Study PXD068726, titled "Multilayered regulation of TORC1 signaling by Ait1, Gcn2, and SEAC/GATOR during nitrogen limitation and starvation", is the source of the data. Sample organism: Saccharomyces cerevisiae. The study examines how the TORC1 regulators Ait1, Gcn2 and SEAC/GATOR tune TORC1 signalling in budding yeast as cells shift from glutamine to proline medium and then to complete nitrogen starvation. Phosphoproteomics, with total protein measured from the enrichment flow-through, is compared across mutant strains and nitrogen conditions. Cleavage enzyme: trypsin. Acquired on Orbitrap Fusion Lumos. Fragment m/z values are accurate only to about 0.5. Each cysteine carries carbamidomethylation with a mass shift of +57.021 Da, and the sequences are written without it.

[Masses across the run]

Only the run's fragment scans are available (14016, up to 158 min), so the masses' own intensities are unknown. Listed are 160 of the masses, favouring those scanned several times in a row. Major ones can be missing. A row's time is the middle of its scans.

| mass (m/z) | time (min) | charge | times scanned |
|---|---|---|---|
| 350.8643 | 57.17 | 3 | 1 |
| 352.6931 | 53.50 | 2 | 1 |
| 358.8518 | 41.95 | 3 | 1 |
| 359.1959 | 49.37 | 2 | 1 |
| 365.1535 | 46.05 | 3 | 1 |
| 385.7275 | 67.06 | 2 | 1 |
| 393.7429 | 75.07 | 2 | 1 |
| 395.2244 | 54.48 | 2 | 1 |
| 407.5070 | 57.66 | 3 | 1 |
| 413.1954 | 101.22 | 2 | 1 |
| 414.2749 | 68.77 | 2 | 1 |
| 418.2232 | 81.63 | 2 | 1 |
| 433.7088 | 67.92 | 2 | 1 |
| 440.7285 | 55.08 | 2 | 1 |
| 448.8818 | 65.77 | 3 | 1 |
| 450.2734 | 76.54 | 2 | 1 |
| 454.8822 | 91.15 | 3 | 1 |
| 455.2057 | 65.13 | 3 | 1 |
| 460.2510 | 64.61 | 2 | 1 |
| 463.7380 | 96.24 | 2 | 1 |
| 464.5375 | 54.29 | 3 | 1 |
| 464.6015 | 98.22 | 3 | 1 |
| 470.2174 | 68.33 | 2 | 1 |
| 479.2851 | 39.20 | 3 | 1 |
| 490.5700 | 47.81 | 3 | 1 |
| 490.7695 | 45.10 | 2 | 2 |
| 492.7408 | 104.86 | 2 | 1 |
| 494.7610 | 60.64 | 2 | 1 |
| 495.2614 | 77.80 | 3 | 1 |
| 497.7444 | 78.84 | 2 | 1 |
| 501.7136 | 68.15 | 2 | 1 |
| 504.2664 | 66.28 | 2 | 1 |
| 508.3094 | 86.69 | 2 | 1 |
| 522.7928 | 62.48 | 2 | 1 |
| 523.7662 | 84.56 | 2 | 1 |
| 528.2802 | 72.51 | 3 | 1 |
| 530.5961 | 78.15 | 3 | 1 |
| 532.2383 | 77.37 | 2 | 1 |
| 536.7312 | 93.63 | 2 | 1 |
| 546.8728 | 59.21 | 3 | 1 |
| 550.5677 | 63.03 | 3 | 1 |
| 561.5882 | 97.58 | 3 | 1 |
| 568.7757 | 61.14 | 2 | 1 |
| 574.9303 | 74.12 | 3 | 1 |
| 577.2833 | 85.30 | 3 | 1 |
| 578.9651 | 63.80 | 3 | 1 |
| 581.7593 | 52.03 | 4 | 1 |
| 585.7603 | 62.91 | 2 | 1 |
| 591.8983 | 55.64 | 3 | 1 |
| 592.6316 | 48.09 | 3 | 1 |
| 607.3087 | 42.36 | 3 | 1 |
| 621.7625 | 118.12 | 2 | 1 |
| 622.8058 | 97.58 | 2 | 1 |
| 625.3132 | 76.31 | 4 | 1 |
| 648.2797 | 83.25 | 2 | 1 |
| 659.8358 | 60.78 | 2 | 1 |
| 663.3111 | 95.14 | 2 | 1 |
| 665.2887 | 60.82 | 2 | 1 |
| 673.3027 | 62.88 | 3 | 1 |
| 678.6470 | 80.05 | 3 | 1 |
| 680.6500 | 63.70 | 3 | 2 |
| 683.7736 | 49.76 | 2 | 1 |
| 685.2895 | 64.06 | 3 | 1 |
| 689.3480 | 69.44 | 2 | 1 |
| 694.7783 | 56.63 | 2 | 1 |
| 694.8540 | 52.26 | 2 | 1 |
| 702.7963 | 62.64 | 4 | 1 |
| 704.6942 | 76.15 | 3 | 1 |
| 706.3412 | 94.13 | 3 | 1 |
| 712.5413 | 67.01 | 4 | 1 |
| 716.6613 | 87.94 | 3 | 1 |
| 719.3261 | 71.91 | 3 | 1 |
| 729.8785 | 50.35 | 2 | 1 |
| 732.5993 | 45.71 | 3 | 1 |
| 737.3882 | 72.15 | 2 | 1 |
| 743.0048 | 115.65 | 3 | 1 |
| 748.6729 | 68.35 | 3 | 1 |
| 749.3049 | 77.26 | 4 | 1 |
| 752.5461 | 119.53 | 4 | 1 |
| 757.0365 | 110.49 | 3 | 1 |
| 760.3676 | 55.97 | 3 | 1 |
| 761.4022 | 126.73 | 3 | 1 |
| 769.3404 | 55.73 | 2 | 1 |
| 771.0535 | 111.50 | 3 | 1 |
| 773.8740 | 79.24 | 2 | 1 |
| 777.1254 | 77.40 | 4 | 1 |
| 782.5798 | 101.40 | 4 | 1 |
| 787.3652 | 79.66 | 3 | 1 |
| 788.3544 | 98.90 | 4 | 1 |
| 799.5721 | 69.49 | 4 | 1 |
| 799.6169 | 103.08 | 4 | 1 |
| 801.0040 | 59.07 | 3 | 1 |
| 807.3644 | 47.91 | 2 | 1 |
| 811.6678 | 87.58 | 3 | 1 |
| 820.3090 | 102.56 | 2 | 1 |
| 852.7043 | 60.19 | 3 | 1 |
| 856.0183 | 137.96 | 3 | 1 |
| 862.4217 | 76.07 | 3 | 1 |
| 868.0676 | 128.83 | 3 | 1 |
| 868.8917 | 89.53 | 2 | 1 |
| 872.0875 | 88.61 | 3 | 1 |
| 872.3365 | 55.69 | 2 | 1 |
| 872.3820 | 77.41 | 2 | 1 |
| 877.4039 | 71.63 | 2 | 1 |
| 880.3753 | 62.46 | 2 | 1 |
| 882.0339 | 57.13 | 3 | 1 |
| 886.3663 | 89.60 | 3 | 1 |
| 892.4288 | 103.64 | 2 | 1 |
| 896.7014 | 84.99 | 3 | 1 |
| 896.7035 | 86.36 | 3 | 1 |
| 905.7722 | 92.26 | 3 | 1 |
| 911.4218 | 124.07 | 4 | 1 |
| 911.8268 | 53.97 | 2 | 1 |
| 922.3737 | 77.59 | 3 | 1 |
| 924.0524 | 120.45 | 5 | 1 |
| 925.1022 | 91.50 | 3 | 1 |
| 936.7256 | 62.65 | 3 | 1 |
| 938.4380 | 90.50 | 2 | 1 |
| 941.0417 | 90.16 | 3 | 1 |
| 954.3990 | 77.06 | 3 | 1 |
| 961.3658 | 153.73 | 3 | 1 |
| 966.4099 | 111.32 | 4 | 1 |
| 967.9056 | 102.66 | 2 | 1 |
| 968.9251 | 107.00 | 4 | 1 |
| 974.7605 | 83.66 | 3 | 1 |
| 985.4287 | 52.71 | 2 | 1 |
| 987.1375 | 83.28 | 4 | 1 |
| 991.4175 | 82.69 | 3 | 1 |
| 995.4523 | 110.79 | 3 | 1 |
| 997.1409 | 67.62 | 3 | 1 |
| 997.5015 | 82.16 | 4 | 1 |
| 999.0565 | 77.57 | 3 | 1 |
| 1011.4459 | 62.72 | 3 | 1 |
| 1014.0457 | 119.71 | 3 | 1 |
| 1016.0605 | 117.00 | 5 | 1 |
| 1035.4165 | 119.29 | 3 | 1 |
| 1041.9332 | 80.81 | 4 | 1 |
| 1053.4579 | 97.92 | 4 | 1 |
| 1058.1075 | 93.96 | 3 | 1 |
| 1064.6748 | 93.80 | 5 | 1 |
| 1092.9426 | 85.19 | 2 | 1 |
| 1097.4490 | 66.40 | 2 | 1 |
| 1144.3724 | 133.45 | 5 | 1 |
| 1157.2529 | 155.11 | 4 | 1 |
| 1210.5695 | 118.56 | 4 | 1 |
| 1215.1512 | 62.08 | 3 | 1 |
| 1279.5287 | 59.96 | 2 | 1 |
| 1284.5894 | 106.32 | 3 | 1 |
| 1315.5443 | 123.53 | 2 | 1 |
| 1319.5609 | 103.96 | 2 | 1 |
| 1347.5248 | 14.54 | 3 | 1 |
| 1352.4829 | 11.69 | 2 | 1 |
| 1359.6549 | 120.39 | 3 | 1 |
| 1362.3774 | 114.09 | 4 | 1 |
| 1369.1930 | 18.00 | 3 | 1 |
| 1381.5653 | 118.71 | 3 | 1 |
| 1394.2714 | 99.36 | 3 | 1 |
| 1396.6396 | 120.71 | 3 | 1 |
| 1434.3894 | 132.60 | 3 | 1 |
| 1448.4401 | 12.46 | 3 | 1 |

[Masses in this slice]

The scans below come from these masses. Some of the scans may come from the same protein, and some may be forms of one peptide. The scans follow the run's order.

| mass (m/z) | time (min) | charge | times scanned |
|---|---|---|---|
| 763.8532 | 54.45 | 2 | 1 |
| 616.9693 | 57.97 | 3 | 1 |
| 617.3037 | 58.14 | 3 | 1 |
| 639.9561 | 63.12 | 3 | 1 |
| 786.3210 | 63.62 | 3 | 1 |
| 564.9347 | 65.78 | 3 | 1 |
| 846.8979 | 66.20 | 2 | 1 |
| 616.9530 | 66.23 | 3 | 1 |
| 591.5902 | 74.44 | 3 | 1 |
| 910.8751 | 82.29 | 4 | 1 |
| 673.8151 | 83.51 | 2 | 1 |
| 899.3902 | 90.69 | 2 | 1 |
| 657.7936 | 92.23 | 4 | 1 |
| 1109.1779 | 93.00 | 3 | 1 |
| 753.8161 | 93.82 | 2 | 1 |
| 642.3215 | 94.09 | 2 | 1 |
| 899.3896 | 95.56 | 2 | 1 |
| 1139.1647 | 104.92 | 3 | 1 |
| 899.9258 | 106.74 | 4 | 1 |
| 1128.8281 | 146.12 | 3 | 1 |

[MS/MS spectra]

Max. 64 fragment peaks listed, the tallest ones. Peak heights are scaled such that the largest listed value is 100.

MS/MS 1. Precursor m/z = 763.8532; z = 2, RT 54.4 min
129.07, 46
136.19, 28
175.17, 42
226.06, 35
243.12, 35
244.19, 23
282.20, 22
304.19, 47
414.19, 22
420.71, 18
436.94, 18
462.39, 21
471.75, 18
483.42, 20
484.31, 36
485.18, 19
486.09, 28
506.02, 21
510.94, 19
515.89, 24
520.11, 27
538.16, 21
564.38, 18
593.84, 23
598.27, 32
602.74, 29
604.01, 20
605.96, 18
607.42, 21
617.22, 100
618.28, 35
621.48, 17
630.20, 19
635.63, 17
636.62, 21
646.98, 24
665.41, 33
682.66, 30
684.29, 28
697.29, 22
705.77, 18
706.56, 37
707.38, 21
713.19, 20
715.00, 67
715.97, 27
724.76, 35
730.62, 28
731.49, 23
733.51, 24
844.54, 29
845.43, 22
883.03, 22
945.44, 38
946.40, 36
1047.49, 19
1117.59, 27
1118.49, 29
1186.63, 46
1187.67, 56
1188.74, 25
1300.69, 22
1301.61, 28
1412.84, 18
Annotation: 175.17 = y1; 226.06 = b2-NH3; 243.12 = b2; 304.19 = y2; 484.31 = b5-H3PO4; 520.11 = y4; 593.84 = y11-H3PO4(2+); 617.22 = y5; 618.28 = y5 iso1; 715.00 = precursor-H3PO4(2+); 844.54 = y7; 945.44 = y8; 1117.59 = y10; 1186.63 = y11-H3PO4; 1300.69 = y12-H3PO4
Assignment: KNS[Phospho]ATTNLPSEER
Posterior probability: 85%
Alternatives: KNSAT[Phospho]TNLPSEER (prob. 15%)
From: AP-1-like transcription factor YAP4 (CIN5, P40917)

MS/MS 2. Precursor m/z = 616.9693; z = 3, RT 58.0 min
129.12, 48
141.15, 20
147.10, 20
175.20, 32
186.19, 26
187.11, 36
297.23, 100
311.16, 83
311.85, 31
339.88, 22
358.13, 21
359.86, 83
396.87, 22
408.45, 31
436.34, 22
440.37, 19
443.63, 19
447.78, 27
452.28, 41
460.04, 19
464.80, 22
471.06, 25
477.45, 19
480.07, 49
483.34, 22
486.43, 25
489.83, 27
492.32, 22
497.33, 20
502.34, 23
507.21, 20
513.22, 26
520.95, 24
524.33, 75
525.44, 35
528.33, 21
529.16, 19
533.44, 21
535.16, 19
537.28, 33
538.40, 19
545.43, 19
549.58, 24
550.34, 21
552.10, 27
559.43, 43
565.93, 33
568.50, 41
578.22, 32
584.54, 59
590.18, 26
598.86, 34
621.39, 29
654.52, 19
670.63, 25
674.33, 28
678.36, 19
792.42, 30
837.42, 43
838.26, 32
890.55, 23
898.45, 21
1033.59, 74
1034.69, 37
Annotation: 175.20 = y1; 311.16 = b6-H3PO4(2+); 311.85 = b5(2+); 358.13 = b3; 359.86 = b7-H3PO4(2+); 408.45 = b8-H3PO4(2+); 524.33 = b5-H3PO4; 525.44 = b5-H3PO4 iso1; 559.43 = y5; 565.93 = y10(2+); 584.54 = precursor-H3PO4(3+); 621.39 = b6-H3PO4; 674.33 = y6; 837.42 = y7; 1033.59 = y9; 1034.69 = y9 iso1
Assignment: NRSPS[Phospho]PPPVYDAQGKR
Posterior probability: 80%
Alternatives: NRS[Phospho]PSPPPVYDAQGKR (prob. 20%)
From: Branchpoint-bridging protein (MSL5, Q12186)

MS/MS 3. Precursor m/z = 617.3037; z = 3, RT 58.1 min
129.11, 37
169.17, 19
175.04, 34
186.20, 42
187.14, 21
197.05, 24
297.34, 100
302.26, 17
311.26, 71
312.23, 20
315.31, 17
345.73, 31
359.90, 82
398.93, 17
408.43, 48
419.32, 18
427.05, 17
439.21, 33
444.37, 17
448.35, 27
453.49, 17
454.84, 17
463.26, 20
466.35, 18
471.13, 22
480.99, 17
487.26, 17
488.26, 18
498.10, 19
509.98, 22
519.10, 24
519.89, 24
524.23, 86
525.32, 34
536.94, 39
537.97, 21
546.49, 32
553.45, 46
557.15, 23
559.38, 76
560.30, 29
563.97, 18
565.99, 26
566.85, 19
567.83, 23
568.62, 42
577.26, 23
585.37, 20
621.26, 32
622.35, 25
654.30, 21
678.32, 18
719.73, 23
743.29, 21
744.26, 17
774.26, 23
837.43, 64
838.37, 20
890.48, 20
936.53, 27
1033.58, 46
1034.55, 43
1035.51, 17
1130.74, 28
Annotation: 175.04 = y1; 311.26 = b6-H3PO4(2+); 359.90 = b7-H3PO4(2+); 408.43 = b8-H3PO4(2+); 419.32 = y7(2+); 448.35 = b8-H2O(2+); 488.26 = y4; 524.23 = b5-H3PO4; 525.32 = b5-H3PO4 iso1; 559.38 = y5; 560.30 = y5 iso1; 565.99 = y10(2+); 621.26 = b6-H3PO4; 837.43 = y7; 838.37 = y7 iso1; 936.53 = y8; 1033.58 = y9; 1130.74 = y10
Assignment: NRSPS[Phospho]PPPVYDAQGKR selected as M+1
Posterior probability: 50%
Alternatives: NRS[Phospho]PSPPPVYDAQGKR selected as M+1 (prob. 45%)
From: Branchpoint-bridging protein (MSL5, Q12186)

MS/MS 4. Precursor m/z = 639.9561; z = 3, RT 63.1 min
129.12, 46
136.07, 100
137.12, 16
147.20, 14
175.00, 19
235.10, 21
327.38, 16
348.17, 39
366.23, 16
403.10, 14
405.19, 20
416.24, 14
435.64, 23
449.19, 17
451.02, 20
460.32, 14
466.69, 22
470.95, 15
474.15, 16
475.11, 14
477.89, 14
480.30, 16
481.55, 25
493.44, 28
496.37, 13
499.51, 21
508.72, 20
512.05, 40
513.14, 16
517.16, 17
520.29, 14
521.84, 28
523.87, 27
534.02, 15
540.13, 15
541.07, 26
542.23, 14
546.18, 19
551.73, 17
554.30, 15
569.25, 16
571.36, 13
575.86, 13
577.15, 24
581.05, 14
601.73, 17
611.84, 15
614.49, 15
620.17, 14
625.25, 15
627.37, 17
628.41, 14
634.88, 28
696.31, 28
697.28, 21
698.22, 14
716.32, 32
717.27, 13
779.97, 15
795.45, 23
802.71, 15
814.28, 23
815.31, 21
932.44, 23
Annotation: 175.00 = y1; 466.69 = y8(2+); 546.18 = b4; 611.84 = b10(2+); 625.25 = y5; 696.31 = y6; 795.45 = y7; 932.44 = y8
Assignment: KSSY[Phospho]SQPQHVAMMTSR
Posterior probability: 40%
Alternatives: KS[Phospho]SYSQPQHVAMMTSR (prob. 25%); KSS[Phospho]YSQPQHVAMMTSR (prob. 20%)
From: Protein PAM1 (PAM1, P37304)

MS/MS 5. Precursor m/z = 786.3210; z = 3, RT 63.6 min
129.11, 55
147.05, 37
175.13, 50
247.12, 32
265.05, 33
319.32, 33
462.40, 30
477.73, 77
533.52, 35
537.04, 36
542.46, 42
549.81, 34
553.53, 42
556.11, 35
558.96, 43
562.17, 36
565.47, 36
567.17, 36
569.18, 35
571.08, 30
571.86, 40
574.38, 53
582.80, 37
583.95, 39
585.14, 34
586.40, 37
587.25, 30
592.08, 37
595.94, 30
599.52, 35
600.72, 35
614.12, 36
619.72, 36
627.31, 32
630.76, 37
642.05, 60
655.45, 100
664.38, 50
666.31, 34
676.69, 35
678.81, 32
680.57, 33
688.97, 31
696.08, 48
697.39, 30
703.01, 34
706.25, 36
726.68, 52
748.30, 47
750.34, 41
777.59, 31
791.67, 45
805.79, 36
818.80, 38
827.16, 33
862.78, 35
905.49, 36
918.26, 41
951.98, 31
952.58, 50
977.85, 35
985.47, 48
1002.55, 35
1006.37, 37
Annotation: 147.05 = y1; 319.32 = y3; 726.68 = b13(2+); 791.67 = b14(2+); 905.49 = y8; 1002.55 = y9
Assignment: MGSTSATS[Phospho]KENT[Phospho]PEQDDVATK
Posterior probability: 25%
Alternatives: MGSTSAT[Phospho]SKENT[Phospho]PEQDDVATK (prob. 20%); MGSTS[Phospho]ATSKENT[Phospho]PEQDDVATK (prob. 10%); MGST[Phospho]SATSKENT[Phospho]PEQDDVATK (prob. 10%)
From: DNA topoisomerase 2 (TOP2, P06786), if the peptide is right

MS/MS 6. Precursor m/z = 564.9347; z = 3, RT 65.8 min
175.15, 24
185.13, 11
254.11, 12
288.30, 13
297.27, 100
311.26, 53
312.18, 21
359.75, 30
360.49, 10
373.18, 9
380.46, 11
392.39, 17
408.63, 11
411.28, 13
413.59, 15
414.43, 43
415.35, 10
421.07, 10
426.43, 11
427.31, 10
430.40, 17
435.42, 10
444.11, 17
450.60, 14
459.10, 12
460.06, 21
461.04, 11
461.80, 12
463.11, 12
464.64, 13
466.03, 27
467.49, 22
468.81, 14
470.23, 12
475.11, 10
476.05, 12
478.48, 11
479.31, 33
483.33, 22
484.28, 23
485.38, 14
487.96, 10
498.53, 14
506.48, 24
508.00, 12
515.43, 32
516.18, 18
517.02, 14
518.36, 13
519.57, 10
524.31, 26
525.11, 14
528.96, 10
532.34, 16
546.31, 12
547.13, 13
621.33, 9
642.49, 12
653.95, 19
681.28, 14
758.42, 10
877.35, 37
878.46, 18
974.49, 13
Annotation: 254.11 = b2-NH3; 311.26 = b6-H3PO4(2+); 359.75 = b7-H3PO4(2+); 408.63 = b7(2+) or b8-H3PO4(2+); 487.96 = y9(2+); 518.36 = y5; 524.31 = b5-H3PO4; 532.34 = precursor-H3PO4(3+); 621.33 = b6-H3PO4; 681.28 = y6; 877.35 = y8; 878.46 = y8 iso1; 974.49 = y9
Assignment: NRS[Phospho]PSPPPVYDAQGK
Posterior probability: 55%
Alternatives: NRSPS[Phospho]PPPVYDAQGK (prob. 35%)
From: Branchpoint-bridging protein (MSL5, Q12186)

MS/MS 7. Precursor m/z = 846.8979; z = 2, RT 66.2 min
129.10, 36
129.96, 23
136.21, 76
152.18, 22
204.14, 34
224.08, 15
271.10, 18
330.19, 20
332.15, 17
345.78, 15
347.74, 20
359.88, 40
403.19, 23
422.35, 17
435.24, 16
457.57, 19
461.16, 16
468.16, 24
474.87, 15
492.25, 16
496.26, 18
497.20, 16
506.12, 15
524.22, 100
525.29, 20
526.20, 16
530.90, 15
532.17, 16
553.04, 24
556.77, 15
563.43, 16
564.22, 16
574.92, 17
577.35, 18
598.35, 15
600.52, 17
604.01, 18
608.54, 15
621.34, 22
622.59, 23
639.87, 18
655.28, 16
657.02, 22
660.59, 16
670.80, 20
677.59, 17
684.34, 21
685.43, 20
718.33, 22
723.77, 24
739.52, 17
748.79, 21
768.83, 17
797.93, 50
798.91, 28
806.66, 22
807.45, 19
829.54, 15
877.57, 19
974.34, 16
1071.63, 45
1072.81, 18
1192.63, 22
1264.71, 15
Annotation: 129.10 = y1-H2O; 136.21 = imm. Y; 204.14 = y2; 271.10 = b2; 332.15 = y3; 359.88 = b7-H3PO4(2+); 403.19 = y4; 524.22 = b5-H3PO4; 525.29 = b5-H3PO4 iso1; 621.34 = b6-H3PO4; 718.33 = b7-H3PO4; 797.93 = precursor-H3PO4(2+); 877.57 = y8; 974.34 = y9; 1071.63 = y10; 1072.81 = y10 iso1; 1192.63 = b11-H3PO4
Assignment: NRS[Phospho]PSPPPVYDAQGK
Posterior probability: 55%
Alternatives: NRSPS[Phospho]PPPVYDAQGK (prob. 45%)
From: Branchpoint-bridging protein (MSL5, Q12186)

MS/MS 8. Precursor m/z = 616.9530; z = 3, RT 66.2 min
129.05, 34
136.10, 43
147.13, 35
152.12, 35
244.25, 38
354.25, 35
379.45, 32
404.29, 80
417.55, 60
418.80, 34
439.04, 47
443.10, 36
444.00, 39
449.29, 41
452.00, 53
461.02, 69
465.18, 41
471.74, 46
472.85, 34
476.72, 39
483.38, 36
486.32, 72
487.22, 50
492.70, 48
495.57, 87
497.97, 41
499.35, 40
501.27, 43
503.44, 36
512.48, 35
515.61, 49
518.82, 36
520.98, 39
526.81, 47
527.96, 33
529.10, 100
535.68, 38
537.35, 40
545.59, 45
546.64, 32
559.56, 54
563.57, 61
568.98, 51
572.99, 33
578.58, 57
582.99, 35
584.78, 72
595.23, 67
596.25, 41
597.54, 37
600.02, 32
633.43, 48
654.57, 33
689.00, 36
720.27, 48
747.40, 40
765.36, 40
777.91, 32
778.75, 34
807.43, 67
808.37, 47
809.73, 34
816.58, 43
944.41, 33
Annotation: 129.05 = a1 or y1-H2O; 136.10 = imm. Y; 147.13 = y1; 244.25 = b2; 486.32 = b4; 584.78 = precursor-H3PO4(3+); 595.23 = y4; 633.43 = b5; 807.43 = y6
Assignment: RSLEFNS[Phospho]QPDYREK
Posterior probability: 95%
From: Ketol-acid reductoisomerase, mitochondrial (ILV5, P06168)

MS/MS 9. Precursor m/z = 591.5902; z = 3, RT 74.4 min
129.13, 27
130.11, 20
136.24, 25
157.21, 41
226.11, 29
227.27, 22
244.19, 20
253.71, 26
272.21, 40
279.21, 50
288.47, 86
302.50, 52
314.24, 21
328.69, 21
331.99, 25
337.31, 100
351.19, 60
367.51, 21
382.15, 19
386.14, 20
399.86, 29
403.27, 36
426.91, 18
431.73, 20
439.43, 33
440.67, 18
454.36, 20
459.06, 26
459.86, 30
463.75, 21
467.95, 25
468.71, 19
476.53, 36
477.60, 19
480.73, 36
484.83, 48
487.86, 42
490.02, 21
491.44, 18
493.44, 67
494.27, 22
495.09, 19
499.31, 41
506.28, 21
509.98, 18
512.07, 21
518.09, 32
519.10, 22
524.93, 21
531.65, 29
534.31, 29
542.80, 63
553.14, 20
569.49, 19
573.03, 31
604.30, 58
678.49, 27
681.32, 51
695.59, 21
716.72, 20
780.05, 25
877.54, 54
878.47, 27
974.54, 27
Annotation: 129.13 = y1-H2O; 314.24 = y3-H2O; 351.19 = b6-H3PO4(2+); 386.14 = y4-NH3; 399.86 = b7-H3PO4(2+); 403.27 = y4; 439.43 = y8(2+); 487.86 = y9(2+); 518.09 = y5; 604.30 = b5-H3PO4; 681.32 = y6; 877.54 = y8; 878.47 = y8 iso1; 974.54 = y9
Assignment: NRS[Phospho]PS[Phospho]PPPVYDAQGK
Posterior probability: 99%
From: Branchpoint-bridging protein (MSL5, Q12186)

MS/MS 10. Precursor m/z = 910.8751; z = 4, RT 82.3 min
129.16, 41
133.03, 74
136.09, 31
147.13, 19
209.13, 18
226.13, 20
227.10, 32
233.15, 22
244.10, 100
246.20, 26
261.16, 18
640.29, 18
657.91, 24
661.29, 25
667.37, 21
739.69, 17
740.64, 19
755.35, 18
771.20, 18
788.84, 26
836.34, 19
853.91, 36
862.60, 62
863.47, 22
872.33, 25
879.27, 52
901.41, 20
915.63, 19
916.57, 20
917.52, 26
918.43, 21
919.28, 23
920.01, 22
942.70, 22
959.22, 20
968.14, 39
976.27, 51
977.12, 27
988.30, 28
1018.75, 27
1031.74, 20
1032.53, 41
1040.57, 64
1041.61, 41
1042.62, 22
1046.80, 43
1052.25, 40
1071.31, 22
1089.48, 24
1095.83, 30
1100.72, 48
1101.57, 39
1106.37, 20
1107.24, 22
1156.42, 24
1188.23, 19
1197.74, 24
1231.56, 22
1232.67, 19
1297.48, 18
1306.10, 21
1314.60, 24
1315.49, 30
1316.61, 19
Annotation: 129.16 = y1-H2O; 136.09 = imm. Y; 147.13 = y1; 226.13 = b2-H2O; 227.10 = b2-NH3; 244.10 = b2; 246.20 = y2; 755.35 = y6; 853.91 = b14(2+) or b22-H3PO4(3+); 862.60 = y16-H3PO4(2+); 901.41 = b15-H2O(2+); 968.14 = y17(2+); 976.27 = y18-H3PO4(2+); 1046.80 = b27(3+); 1089.48 = y19(2+); 1107.24 = b18(2+); 1156.42 = y11; 1231.56 = b10; 1232.67 = b10 iso1; 1315.49 = b11-NH3; 1316.61 = b11-NH3 iso1
Assignment: DQYEQDHEDATMENLS[Phospho]LNDRDGGGDNHEEVK
Posterior probability: 99%
From: Hsp90 co-chaperone Cdc37 (CDC37, P06101)

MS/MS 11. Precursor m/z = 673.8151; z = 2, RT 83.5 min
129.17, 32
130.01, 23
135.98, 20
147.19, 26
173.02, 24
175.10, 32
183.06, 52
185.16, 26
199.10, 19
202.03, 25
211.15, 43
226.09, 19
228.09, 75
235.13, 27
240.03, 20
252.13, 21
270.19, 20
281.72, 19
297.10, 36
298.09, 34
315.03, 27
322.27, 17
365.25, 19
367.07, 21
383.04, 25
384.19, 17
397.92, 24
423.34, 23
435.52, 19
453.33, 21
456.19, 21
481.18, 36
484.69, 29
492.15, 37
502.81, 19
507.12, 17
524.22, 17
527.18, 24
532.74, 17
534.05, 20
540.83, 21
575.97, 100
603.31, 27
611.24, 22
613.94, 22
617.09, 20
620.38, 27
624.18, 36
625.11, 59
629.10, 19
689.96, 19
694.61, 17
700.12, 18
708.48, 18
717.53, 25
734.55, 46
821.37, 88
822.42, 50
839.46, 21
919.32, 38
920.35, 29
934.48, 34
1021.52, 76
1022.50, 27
Annotation: 175.10 = y1; 211.15 = b2-NH3; 228.09 = b2; 297.10 = b3-H2O; 315.03 = b3; 322.27 = y2; 423.34 = y3; 492.15 = y4-H3PO4; 611.24 = b6-H2O; 620.38 = y5-H3PO4; 625.11 = precursor-H3PO4(2+); 629.10 = b6; 821.37 = y7-H3PO4; 822.42 = y7-H3PO4 iso1; 919.32 = y7; 934.48 = y8-H3PO4; 1021.52 = y9-H3PO4; 1022.50 = y9-H3PO4 iso1
Assignment: LNSLSNQS[Phospho]TFR
Posterior probability: 75%
Alternatives: LNSLSNQST[Phospho]FR (prob. 20%)
From: Protein PAM1 (PAM1, P37304)

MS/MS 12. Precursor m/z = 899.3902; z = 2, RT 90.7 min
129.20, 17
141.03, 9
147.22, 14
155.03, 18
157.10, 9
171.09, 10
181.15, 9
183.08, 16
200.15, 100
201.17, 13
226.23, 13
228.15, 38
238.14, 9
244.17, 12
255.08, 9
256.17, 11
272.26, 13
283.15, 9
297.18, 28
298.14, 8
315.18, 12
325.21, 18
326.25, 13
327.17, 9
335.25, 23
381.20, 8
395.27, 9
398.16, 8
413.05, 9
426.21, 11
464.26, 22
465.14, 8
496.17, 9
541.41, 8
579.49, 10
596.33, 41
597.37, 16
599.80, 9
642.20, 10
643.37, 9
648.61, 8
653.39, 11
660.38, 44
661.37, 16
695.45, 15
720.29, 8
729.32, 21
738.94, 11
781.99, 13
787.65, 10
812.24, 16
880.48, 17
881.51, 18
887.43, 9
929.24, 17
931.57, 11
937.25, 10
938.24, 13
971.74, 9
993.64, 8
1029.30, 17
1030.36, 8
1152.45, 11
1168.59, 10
Annotation: 129.20 = y1-H2O; 147.22 = y1; 200.15 = a2; 228.15 = b2; 297.18 = b3-H2O; 315.18 = b3; 335.25 = y3; 398.16 = b4-H3PO4; 464.26 = y4; 465.14 = y4 iso1; 496.17 = b4; 642.20 = a6; 660.38 = y6; 661.37 = y6 iso1; 729.32 = y7-H3PO4; 931.57 = y9-H3PO4
Assignment: NIST[Phospho]SSVTTS[Phospho]PVESTK
Posterior probability: 35%
Alternatives: NIS[Phospho]TSSVTTS[Phospho]PVESTK (prob. 20%); NISTSS[Phospho]VTTS[Phospho]PVESTK (prob. 20%); NISTS[Phospho]SVTTS[Phospho]PVESTK (prob. 15%)
From: Protein MON2 (MON2, P48563)

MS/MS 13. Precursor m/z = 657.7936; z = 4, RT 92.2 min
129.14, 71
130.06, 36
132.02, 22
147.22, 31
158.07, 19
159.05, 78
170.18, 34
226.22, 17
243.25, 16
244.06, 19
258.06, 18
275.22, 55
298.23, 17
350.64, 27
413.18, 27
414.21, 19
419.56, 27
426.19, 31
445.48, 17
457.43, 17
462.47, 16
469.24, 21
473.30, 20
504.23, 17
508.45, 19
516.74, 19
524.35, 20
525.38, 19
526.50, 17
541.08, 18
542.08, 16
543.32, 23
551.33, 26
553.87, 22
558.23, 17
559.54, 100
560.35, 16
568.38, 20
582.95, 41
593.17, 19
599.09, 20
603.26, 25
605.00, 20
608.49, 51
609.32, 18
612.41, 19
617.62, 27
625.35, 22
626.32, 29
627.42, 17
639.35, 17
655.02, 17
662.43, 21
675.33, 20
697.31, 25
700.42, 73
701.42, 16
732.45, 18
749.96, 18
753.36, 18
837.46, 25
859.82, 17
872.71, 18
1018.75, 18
Annotation: 129.14 = y1-H2O; 147.22 = y1; 159.05 = imm. W; 275.22 = y2; 413.18 = b3-NH3; 543.32 = b4; 559.54 = y14(3+); 582.95 = y10(2+); 603.26 = y5; 626.32 = b10-H3PO4(2+); 700.42 = y6; 701.42 = y6 iso1; 837.46 = y7
Assignment: WDKIELS[Phospho]DDS[Phospho]DVEVHPNVDKK
Posterior probability: 99%
From: Hsp90 co-chaperone Cdc37 (CDC37, P06101)

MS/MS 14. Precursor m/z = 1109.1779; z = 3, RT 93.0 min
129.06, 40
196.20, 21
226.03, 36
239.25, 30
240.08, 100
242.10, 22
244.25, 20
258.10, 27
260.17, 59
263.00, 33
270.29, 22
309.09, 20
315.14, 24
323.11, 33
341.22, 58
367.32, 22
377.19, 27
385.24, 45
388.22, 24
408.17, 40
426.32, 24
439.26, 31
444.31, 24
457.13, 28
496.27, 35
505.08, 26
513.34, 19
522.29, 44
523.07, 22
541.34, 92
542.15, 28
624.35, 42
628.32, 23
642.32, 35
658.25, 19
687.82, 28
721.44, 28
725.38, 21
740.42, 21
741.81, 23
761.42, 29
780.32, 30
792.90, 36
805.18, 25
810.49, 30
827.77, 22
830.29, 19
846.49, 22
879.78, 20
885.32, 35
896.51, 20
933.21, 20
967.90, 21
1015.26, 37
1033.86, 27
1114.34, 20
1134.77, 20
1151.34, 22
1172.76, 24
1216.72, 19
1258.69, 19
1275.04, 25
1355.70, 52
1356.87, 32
Annotation: 129.06 = y1-H2O; 240.08 = b2-H2O; 242.10 = y2-H2O; 258.10 = b2; 260.17 = y2; 263.00 = b5-H3PO4(2+); 341.22 = b3-H3PO4; 439.26 = b3; 522.29 = y4; 624.35 = b6-H3PO4; 810.49 = b22(3+); 896.51 = y8; 1033.86 = b18(2+); 1134.77 = y21-H2O(2+); 1355.70 = y13; 1356.87 = y13 iso1
Assignment: EKT[Phospho]PSVSETKTEEEENAPSSTSSSSIFDIK selected as M+1
Posterior probability: 35%
Alternatives: EKTPSVS[Phospho]ETKTEEEENAPSSTSSSSIFDIK selected as M+1 (prob. 30%); EKTPSVSETKT[Phospho]EEEENAPSSTSSSSIFDIK selected as M+1 (prob. 10%); EKTPSVSET[Phospho]KTEEEENAPSSTSSSSIFDIK selected as M+1 (prob. 10%)
From: DNA topoisomerase 2 (TOP2, P06786)

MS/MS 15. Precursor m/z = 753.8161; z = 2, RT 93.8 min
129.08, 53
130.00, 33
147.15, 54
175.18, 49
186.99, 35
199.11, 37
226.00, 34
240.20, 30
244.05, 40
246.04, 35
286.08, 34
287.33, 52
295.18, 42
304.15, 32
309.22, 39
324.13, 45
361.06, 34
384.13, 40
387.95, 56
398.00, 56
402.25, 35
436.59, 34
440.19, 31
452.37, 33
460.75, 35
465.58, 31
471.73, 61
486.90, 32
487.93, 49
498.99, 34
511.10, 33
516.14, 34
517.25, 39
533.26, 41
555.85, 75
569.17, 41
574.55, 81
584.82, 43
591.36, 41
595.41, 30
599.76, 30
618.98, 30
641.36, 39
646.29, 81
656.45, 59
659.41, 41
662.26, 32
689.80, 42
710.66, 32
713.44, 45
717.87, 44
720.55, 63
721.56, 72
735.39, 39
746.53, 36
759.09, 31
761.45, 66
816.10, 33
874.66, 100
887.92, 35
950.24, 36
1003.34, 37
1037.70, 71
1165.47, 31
Annotation: 175.18 = y1; 244.05 = b3-H3PO4; 304.15 = y2; 324.13 = b3-H2O; 533.26 = y4; 646.29 = y5; 710.66 = y11(2+); 761.45 = y6; 874.66 = y7; 1037.70 = y8; 1165.47 = y9
Assignment: SS[Phospho]SQYIDLNDER
Posterior probability: 60%
Alternatives: S[Phospho]SSQYIDLNDER (prob. 25%); SSS[Phospho]QYIDLNDER (prob. 10%)
From: Calcium-channel protein CCH1 (CCH1, P50077)

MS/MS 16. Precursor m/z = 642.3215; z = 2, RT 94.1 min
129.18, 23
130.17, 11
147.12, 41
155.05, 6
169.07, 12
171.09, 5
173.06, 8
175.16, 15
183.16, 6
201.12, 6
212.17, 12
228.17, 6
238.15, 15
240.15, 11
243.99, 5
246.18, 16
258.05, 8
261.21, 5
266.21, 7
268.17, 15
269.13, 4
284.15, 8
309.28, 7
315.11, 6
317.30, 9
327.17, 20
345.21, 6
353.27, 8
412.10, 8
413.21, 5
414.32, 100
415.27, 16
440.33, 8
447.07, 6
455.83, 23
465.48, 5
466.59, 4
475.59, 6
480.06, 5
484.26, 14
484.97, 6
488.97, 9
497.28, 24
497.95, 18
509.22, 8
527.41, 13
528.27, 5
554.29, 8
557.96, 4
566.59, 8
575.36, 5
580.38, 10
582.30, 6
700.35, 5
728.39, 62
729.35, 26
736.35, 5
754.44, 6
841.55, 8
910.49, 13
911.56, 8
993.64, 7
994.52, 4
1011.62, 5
Annotation: 129.18 = y1-H2O; 147.12 = y1 or a2; 175.16 = b2; 228.17 = y2-H2O; 246.18 = y2; 317.30 = y3; 345.21 = b4-H3PO4; 414.32 = y4; 415.27 = y4 iso1; 455.83 = y9-H3PO4(2+); 527.41 = y5; 728.39 = y7; 729.35 = y7 iso1; 841.55 = y8; 910.49 = y9-H3PO4; 911.56 = y9-H3PO4 iso1; 1011.62 = y10-H3PO4
Assignment: SSTS[Phospho]LSNLPAVK
Posterior probability: 98%
From: ATP-dependent bile acid permease (YBT1, P32386)

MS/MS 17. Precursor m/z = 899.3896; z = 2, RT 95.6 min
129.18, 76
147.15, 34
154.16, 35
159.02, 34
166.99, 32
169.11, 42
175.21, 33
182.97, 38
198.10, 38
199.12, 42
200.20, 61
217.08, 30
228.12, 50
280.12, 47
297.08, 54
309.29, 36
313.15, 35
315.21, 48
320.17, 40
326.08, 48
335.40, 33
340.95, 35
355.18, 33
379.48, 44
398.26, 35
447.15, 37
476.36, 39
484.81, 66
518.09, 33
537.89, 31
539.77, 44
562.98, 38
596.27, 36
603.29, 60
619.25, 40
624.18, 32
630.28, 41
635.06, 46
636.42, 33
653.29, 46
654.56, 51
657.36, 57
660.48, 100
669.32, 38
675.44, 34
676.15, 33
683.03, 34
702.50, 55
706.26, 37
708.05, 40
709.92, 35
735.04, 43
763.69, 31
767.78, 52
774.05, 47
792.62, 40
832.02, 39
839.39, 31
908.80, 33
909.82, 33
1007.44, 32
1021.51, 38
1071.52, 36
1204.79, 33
Annotation: 129.18 = y1-H2O; 147.15 = y1; 200.20 = a2; 228.12 = b2; 315.21 = b3; 335.40 = y3; 398.26 = b4-H3PO4; 653.29 = b6-NH3; 660.48 = y6
Assignment: NIST[Phospho]SSVTTS[Phospho]PVESTK
Posterior probability: 20%
Alternatives: NIS[Phospho]TSSVTTS[Phospho]PVESTK (prob. 15%); NISTSS[Phospho]VTTS[Phospho]PVESTK (prob. 10%); NISTS[Phospho]SVTTS[Phospho]PVESTK (prob. 5%)
From: Protein MON2 (MON2, P48563), if the peptide is right

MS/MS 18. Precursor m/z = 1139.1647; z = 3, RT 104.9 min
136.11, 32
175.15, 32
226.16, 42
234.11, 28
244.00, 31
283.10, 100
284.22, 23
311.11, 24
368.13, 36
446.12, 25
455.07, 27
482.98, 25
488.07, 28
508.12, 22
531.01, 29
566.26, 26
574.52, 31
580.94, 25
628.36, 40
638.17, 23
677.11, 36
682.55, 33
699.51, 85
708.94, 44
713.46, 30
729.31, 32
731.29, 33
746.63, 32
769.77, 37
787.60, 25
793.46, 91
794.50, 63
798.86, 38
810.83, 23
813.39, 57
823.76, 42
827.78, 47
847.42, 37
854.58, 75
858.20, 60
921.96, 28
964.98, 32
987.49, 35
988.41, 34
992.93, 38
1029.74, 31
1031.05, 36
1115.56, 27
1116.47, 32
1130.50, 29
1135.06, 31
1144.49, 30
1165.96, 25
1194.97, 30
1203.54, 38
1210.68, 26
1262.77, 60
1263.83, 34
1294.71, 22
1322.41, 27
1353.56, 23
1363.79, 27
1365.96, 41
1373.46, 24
Annotation: 136.11 = imm. Y; 175.15 = y1; 283.10 = a2; 311.11 = b2; 368.13 = b3; 638.17 = y15(3+); 682.55 = y11(2+); 729.31 = y6; 987.49 = y8; 1115.56 = y9; 1130.50 = y19-H3PO4(2+); 1165.96 = b20-H3PO4(2+); 1262.77 = y10; 1263.83 = y10 iso1; 1294.71 = b22-H3PO4(2+); 1353.56 = y23-H3PO4(2+); 1363.79 = y11
Assignment: FYGEDANNFSDQDETT[Phospho]HTFKEENVELVR selected as M+1
Posterior probability: 50%
Alternatives: FYGEDANNFSDQDET[Phospho]THTFKEENVELVR selected as M+1 (prob. 35%); FYGEDANNFS[Phospho]DQDETTHTFKEENVELVR selected as M+1 (prob. 10%)
From: RNA polymerase-associated protein LEO1 (LEO1, P38439)

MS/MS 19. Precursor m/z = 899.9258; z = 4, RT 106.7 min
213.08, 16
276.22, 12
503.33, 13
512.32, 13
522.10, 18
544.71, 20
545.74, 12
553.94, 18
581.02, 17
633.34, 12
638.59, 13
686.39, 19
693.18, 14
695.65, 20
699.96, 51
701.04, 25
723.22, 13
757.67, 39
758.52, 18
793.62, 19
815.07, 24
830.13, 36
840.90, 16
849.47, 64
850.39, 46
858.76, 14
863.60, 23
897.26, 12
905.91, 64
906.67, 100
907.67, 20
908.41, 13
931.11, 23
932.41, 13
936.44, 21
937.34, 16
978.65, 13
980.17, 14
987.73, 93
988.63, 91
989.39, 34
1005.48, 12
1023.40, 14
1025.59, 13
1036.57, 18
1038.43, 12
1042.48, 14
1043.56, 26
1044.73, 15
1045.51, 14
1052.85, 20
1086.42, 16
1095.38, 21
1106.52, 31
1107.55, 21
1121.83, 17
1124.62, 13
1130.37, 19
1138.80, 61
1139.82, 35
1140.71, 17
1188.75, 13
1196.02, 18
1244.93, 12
Annotation: 512.32 = b9(2+); 522.10 = y9(2+); 686.39 = y6; 693.18 = b6; 757.67 = y13(2+); 815.07 = y14(2+); 849.47 = y15-H3PO4(2+); 905.91 = y16-H3PO4(2+); 908.41 = a8; 931.11 = y24(3+); 936.44 = b8; 937.34 = b8 iso1; 987.73 = y17-H3PO4(2+); 1005.48 = b9-H2O; 1023.40 = b9; 1025.59 = y9-NH3; 1036.57 = y17(2+); 1042.48 = y9 or b18(2+); 1106.52 = b10-H2O; 1107.55 = b10-H2O iso1; 1124.62 = b10; 1138.80 = y20-H3PO4(2+)
Assignment: VNNDHINESTVSSQYLS[Phospho]DDNELSLRPATERI
Posterior probability: 90%
From: Transposon Ty2-DR1 Gag polyprotein (TY2A-DR1, Q12392) (or a close relative)

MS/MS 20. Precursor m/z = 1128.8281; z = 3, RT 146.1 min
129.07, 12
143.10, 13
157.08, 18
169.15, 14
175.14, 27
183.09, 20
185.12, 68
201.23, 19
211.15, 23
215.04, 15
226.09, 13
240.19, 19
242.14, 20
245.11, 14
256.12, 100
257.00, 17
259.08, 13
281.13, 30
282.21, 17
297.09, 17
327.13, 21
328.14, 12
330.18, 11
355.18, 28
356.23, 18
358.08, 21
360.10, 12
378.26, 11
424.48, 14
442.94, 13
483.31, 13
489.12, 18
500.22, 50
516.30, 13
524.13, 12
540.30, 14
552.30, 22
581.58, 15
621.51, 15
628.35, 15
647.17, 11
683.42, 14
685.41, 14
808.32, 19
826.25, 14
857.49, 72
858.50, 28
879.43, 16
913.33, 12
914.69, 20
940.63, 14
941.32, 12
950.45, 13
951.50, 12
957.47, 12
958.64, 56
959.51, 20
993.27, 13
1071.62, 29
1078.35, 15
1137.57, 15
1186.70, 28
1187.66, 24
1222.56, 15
Annotation: 157.08 = y1-H2O; 175.14 = y1; 242.14 = b2; 483.31 = y4-NH3; 500.22 = y4; 628.35 = b6; 857.49 = y7; 858.50 = y7 iso1; 958.64 = y8; 959.51 = y8 iso1; 1071.62 = y9; 1186.70 = y10; 1187.66 = y10 iso1
Assignment: LQNSANNNS[Phospho]DDEDVDDEELDITPLFPIDR selected as M+1
Posterior probability: 60%
Alternatives: LQNS[Phospho]ANNNSDDEDVDDEELDITPLFPIDR selected as M+1 (prob. 20%); LQNSANNN[Deamidated]S[Phospho]DDEDVDDEELDITPLFPIDR (prob. 5%)
From: Cohesin subunit SCC3 (IRR1, P40541)

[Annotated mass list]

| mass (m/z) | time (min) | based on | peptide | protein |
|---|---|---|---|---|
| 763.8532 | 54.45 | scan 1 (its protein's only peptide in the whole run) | KNS[Phospho]ATTNLPSEER (site uncertain) | CIN5 (rests on one peptide) |
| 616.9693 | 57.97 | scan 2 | NRSPS[Phospho]PPPVYDAQGKR (site uncertain) | MSL5 |
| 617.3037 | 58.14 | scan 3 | NRSPS[Phospho]PPPVYDAQGKR selected as M+1 (site uncertain) | MSL5 |
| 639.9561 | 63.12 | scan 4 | KSSY[Phospho]SQPQHVAMMTSR (site uncertain) | PAM1 |
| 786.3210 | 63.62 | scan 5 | MGSTSATS[Phospho]KENT[Phospho]PEQDDVATK (only a guess) | TOP2, if the peptide is right |
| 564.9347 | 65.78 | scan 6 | NRS[Phospho]PSPPPVYDAQGK (site uncertain) | MSL5 |
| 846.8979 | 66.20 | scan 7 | NRS[Phospho]PSPPPVYDAQGK (site uncertain) | MSL5 |
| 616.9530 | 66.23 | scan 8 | RSLEFNS[Phospho]QPDYREK | ILV5 |
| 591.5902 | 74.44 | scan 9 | NRS[Phospho]PS[Phospho]PPPVYDAQGK | MSL5 |
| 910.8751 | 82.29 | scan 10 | DQYEQDHEDATMENLS[Phospho]LNDRDGGGDNHEEVK | CDC37 |
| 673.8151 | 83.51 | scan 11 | LNSLSNQS[Phospho]TFR (site uncertain) | PAM1 |
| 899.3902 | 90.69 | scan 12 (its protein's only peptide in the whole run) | NIST[Phospho]SSVTTS[Phospho]PVESTK (site uncertain) | MON2 (rests on one peptide) |
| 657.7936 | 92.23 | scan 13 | WDKIELS[Phospho]DDS[Phospho]DVEVHPNVDKK | CDC37 |
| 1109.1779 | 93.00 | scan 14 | EKT[Phospho]PSVSETKTEEEENAPSSTSSSSIFDIK selected as M+1 (site uncertain) | TOP2 |
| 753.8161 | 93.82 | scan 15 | SS[Phospho]SQYIDLNDER (site uncertain) | CCH1 |
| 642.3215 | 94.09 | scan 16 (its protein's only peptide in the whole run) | SSTS[Phospho]LSNLPAVK | YBT1 (rests on one peptide) |
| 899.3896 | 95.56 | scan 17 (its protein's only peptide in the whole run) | NIST[Phospho]SSVTTS[Phospho]PVESTK (only a guess) | MON2, if the peptide is right (rests on one peptide) |
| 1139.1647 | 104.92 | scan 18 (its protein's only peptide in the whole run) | FYGEDANNFSDQDETT[Phospho]HTFKEENVELVR selected as M+1 (site uncertain) | LEO1 (rests on one peptide) |
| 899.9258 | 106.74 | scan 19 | VNNDHINESTVSSQYLS[Phospho]DDNELSLRPATERI | TY2A-DR1 (or a close relative) |
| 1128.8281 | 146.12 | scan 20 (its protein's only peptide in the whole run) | LQNSANNNS[Phospho]DDEDVDDEELDITPLFPIDR selected as M+1 (modification uncertain) | IRR1 (rests on one peptide) |

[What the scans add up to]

- Scans 2, 3, 6, 7 and 9: 2 peptides of Branchpoint-bridging protein (MSL5, Q12186). These scans cover residues 91-106 of its 476 residues.
- Scans 4 and 11: 2 peptides of Protein PAM1 (PAM1, P37304). These scans cover residues 551-566 and 657-667 of its 830 residues.
- Scans 10 and 13: 2 peptides of Hsp90 co-chaperone Cdc37 (CDC37, P06101). These scans cover residues 8-28 and 469-499 of its 506 residues.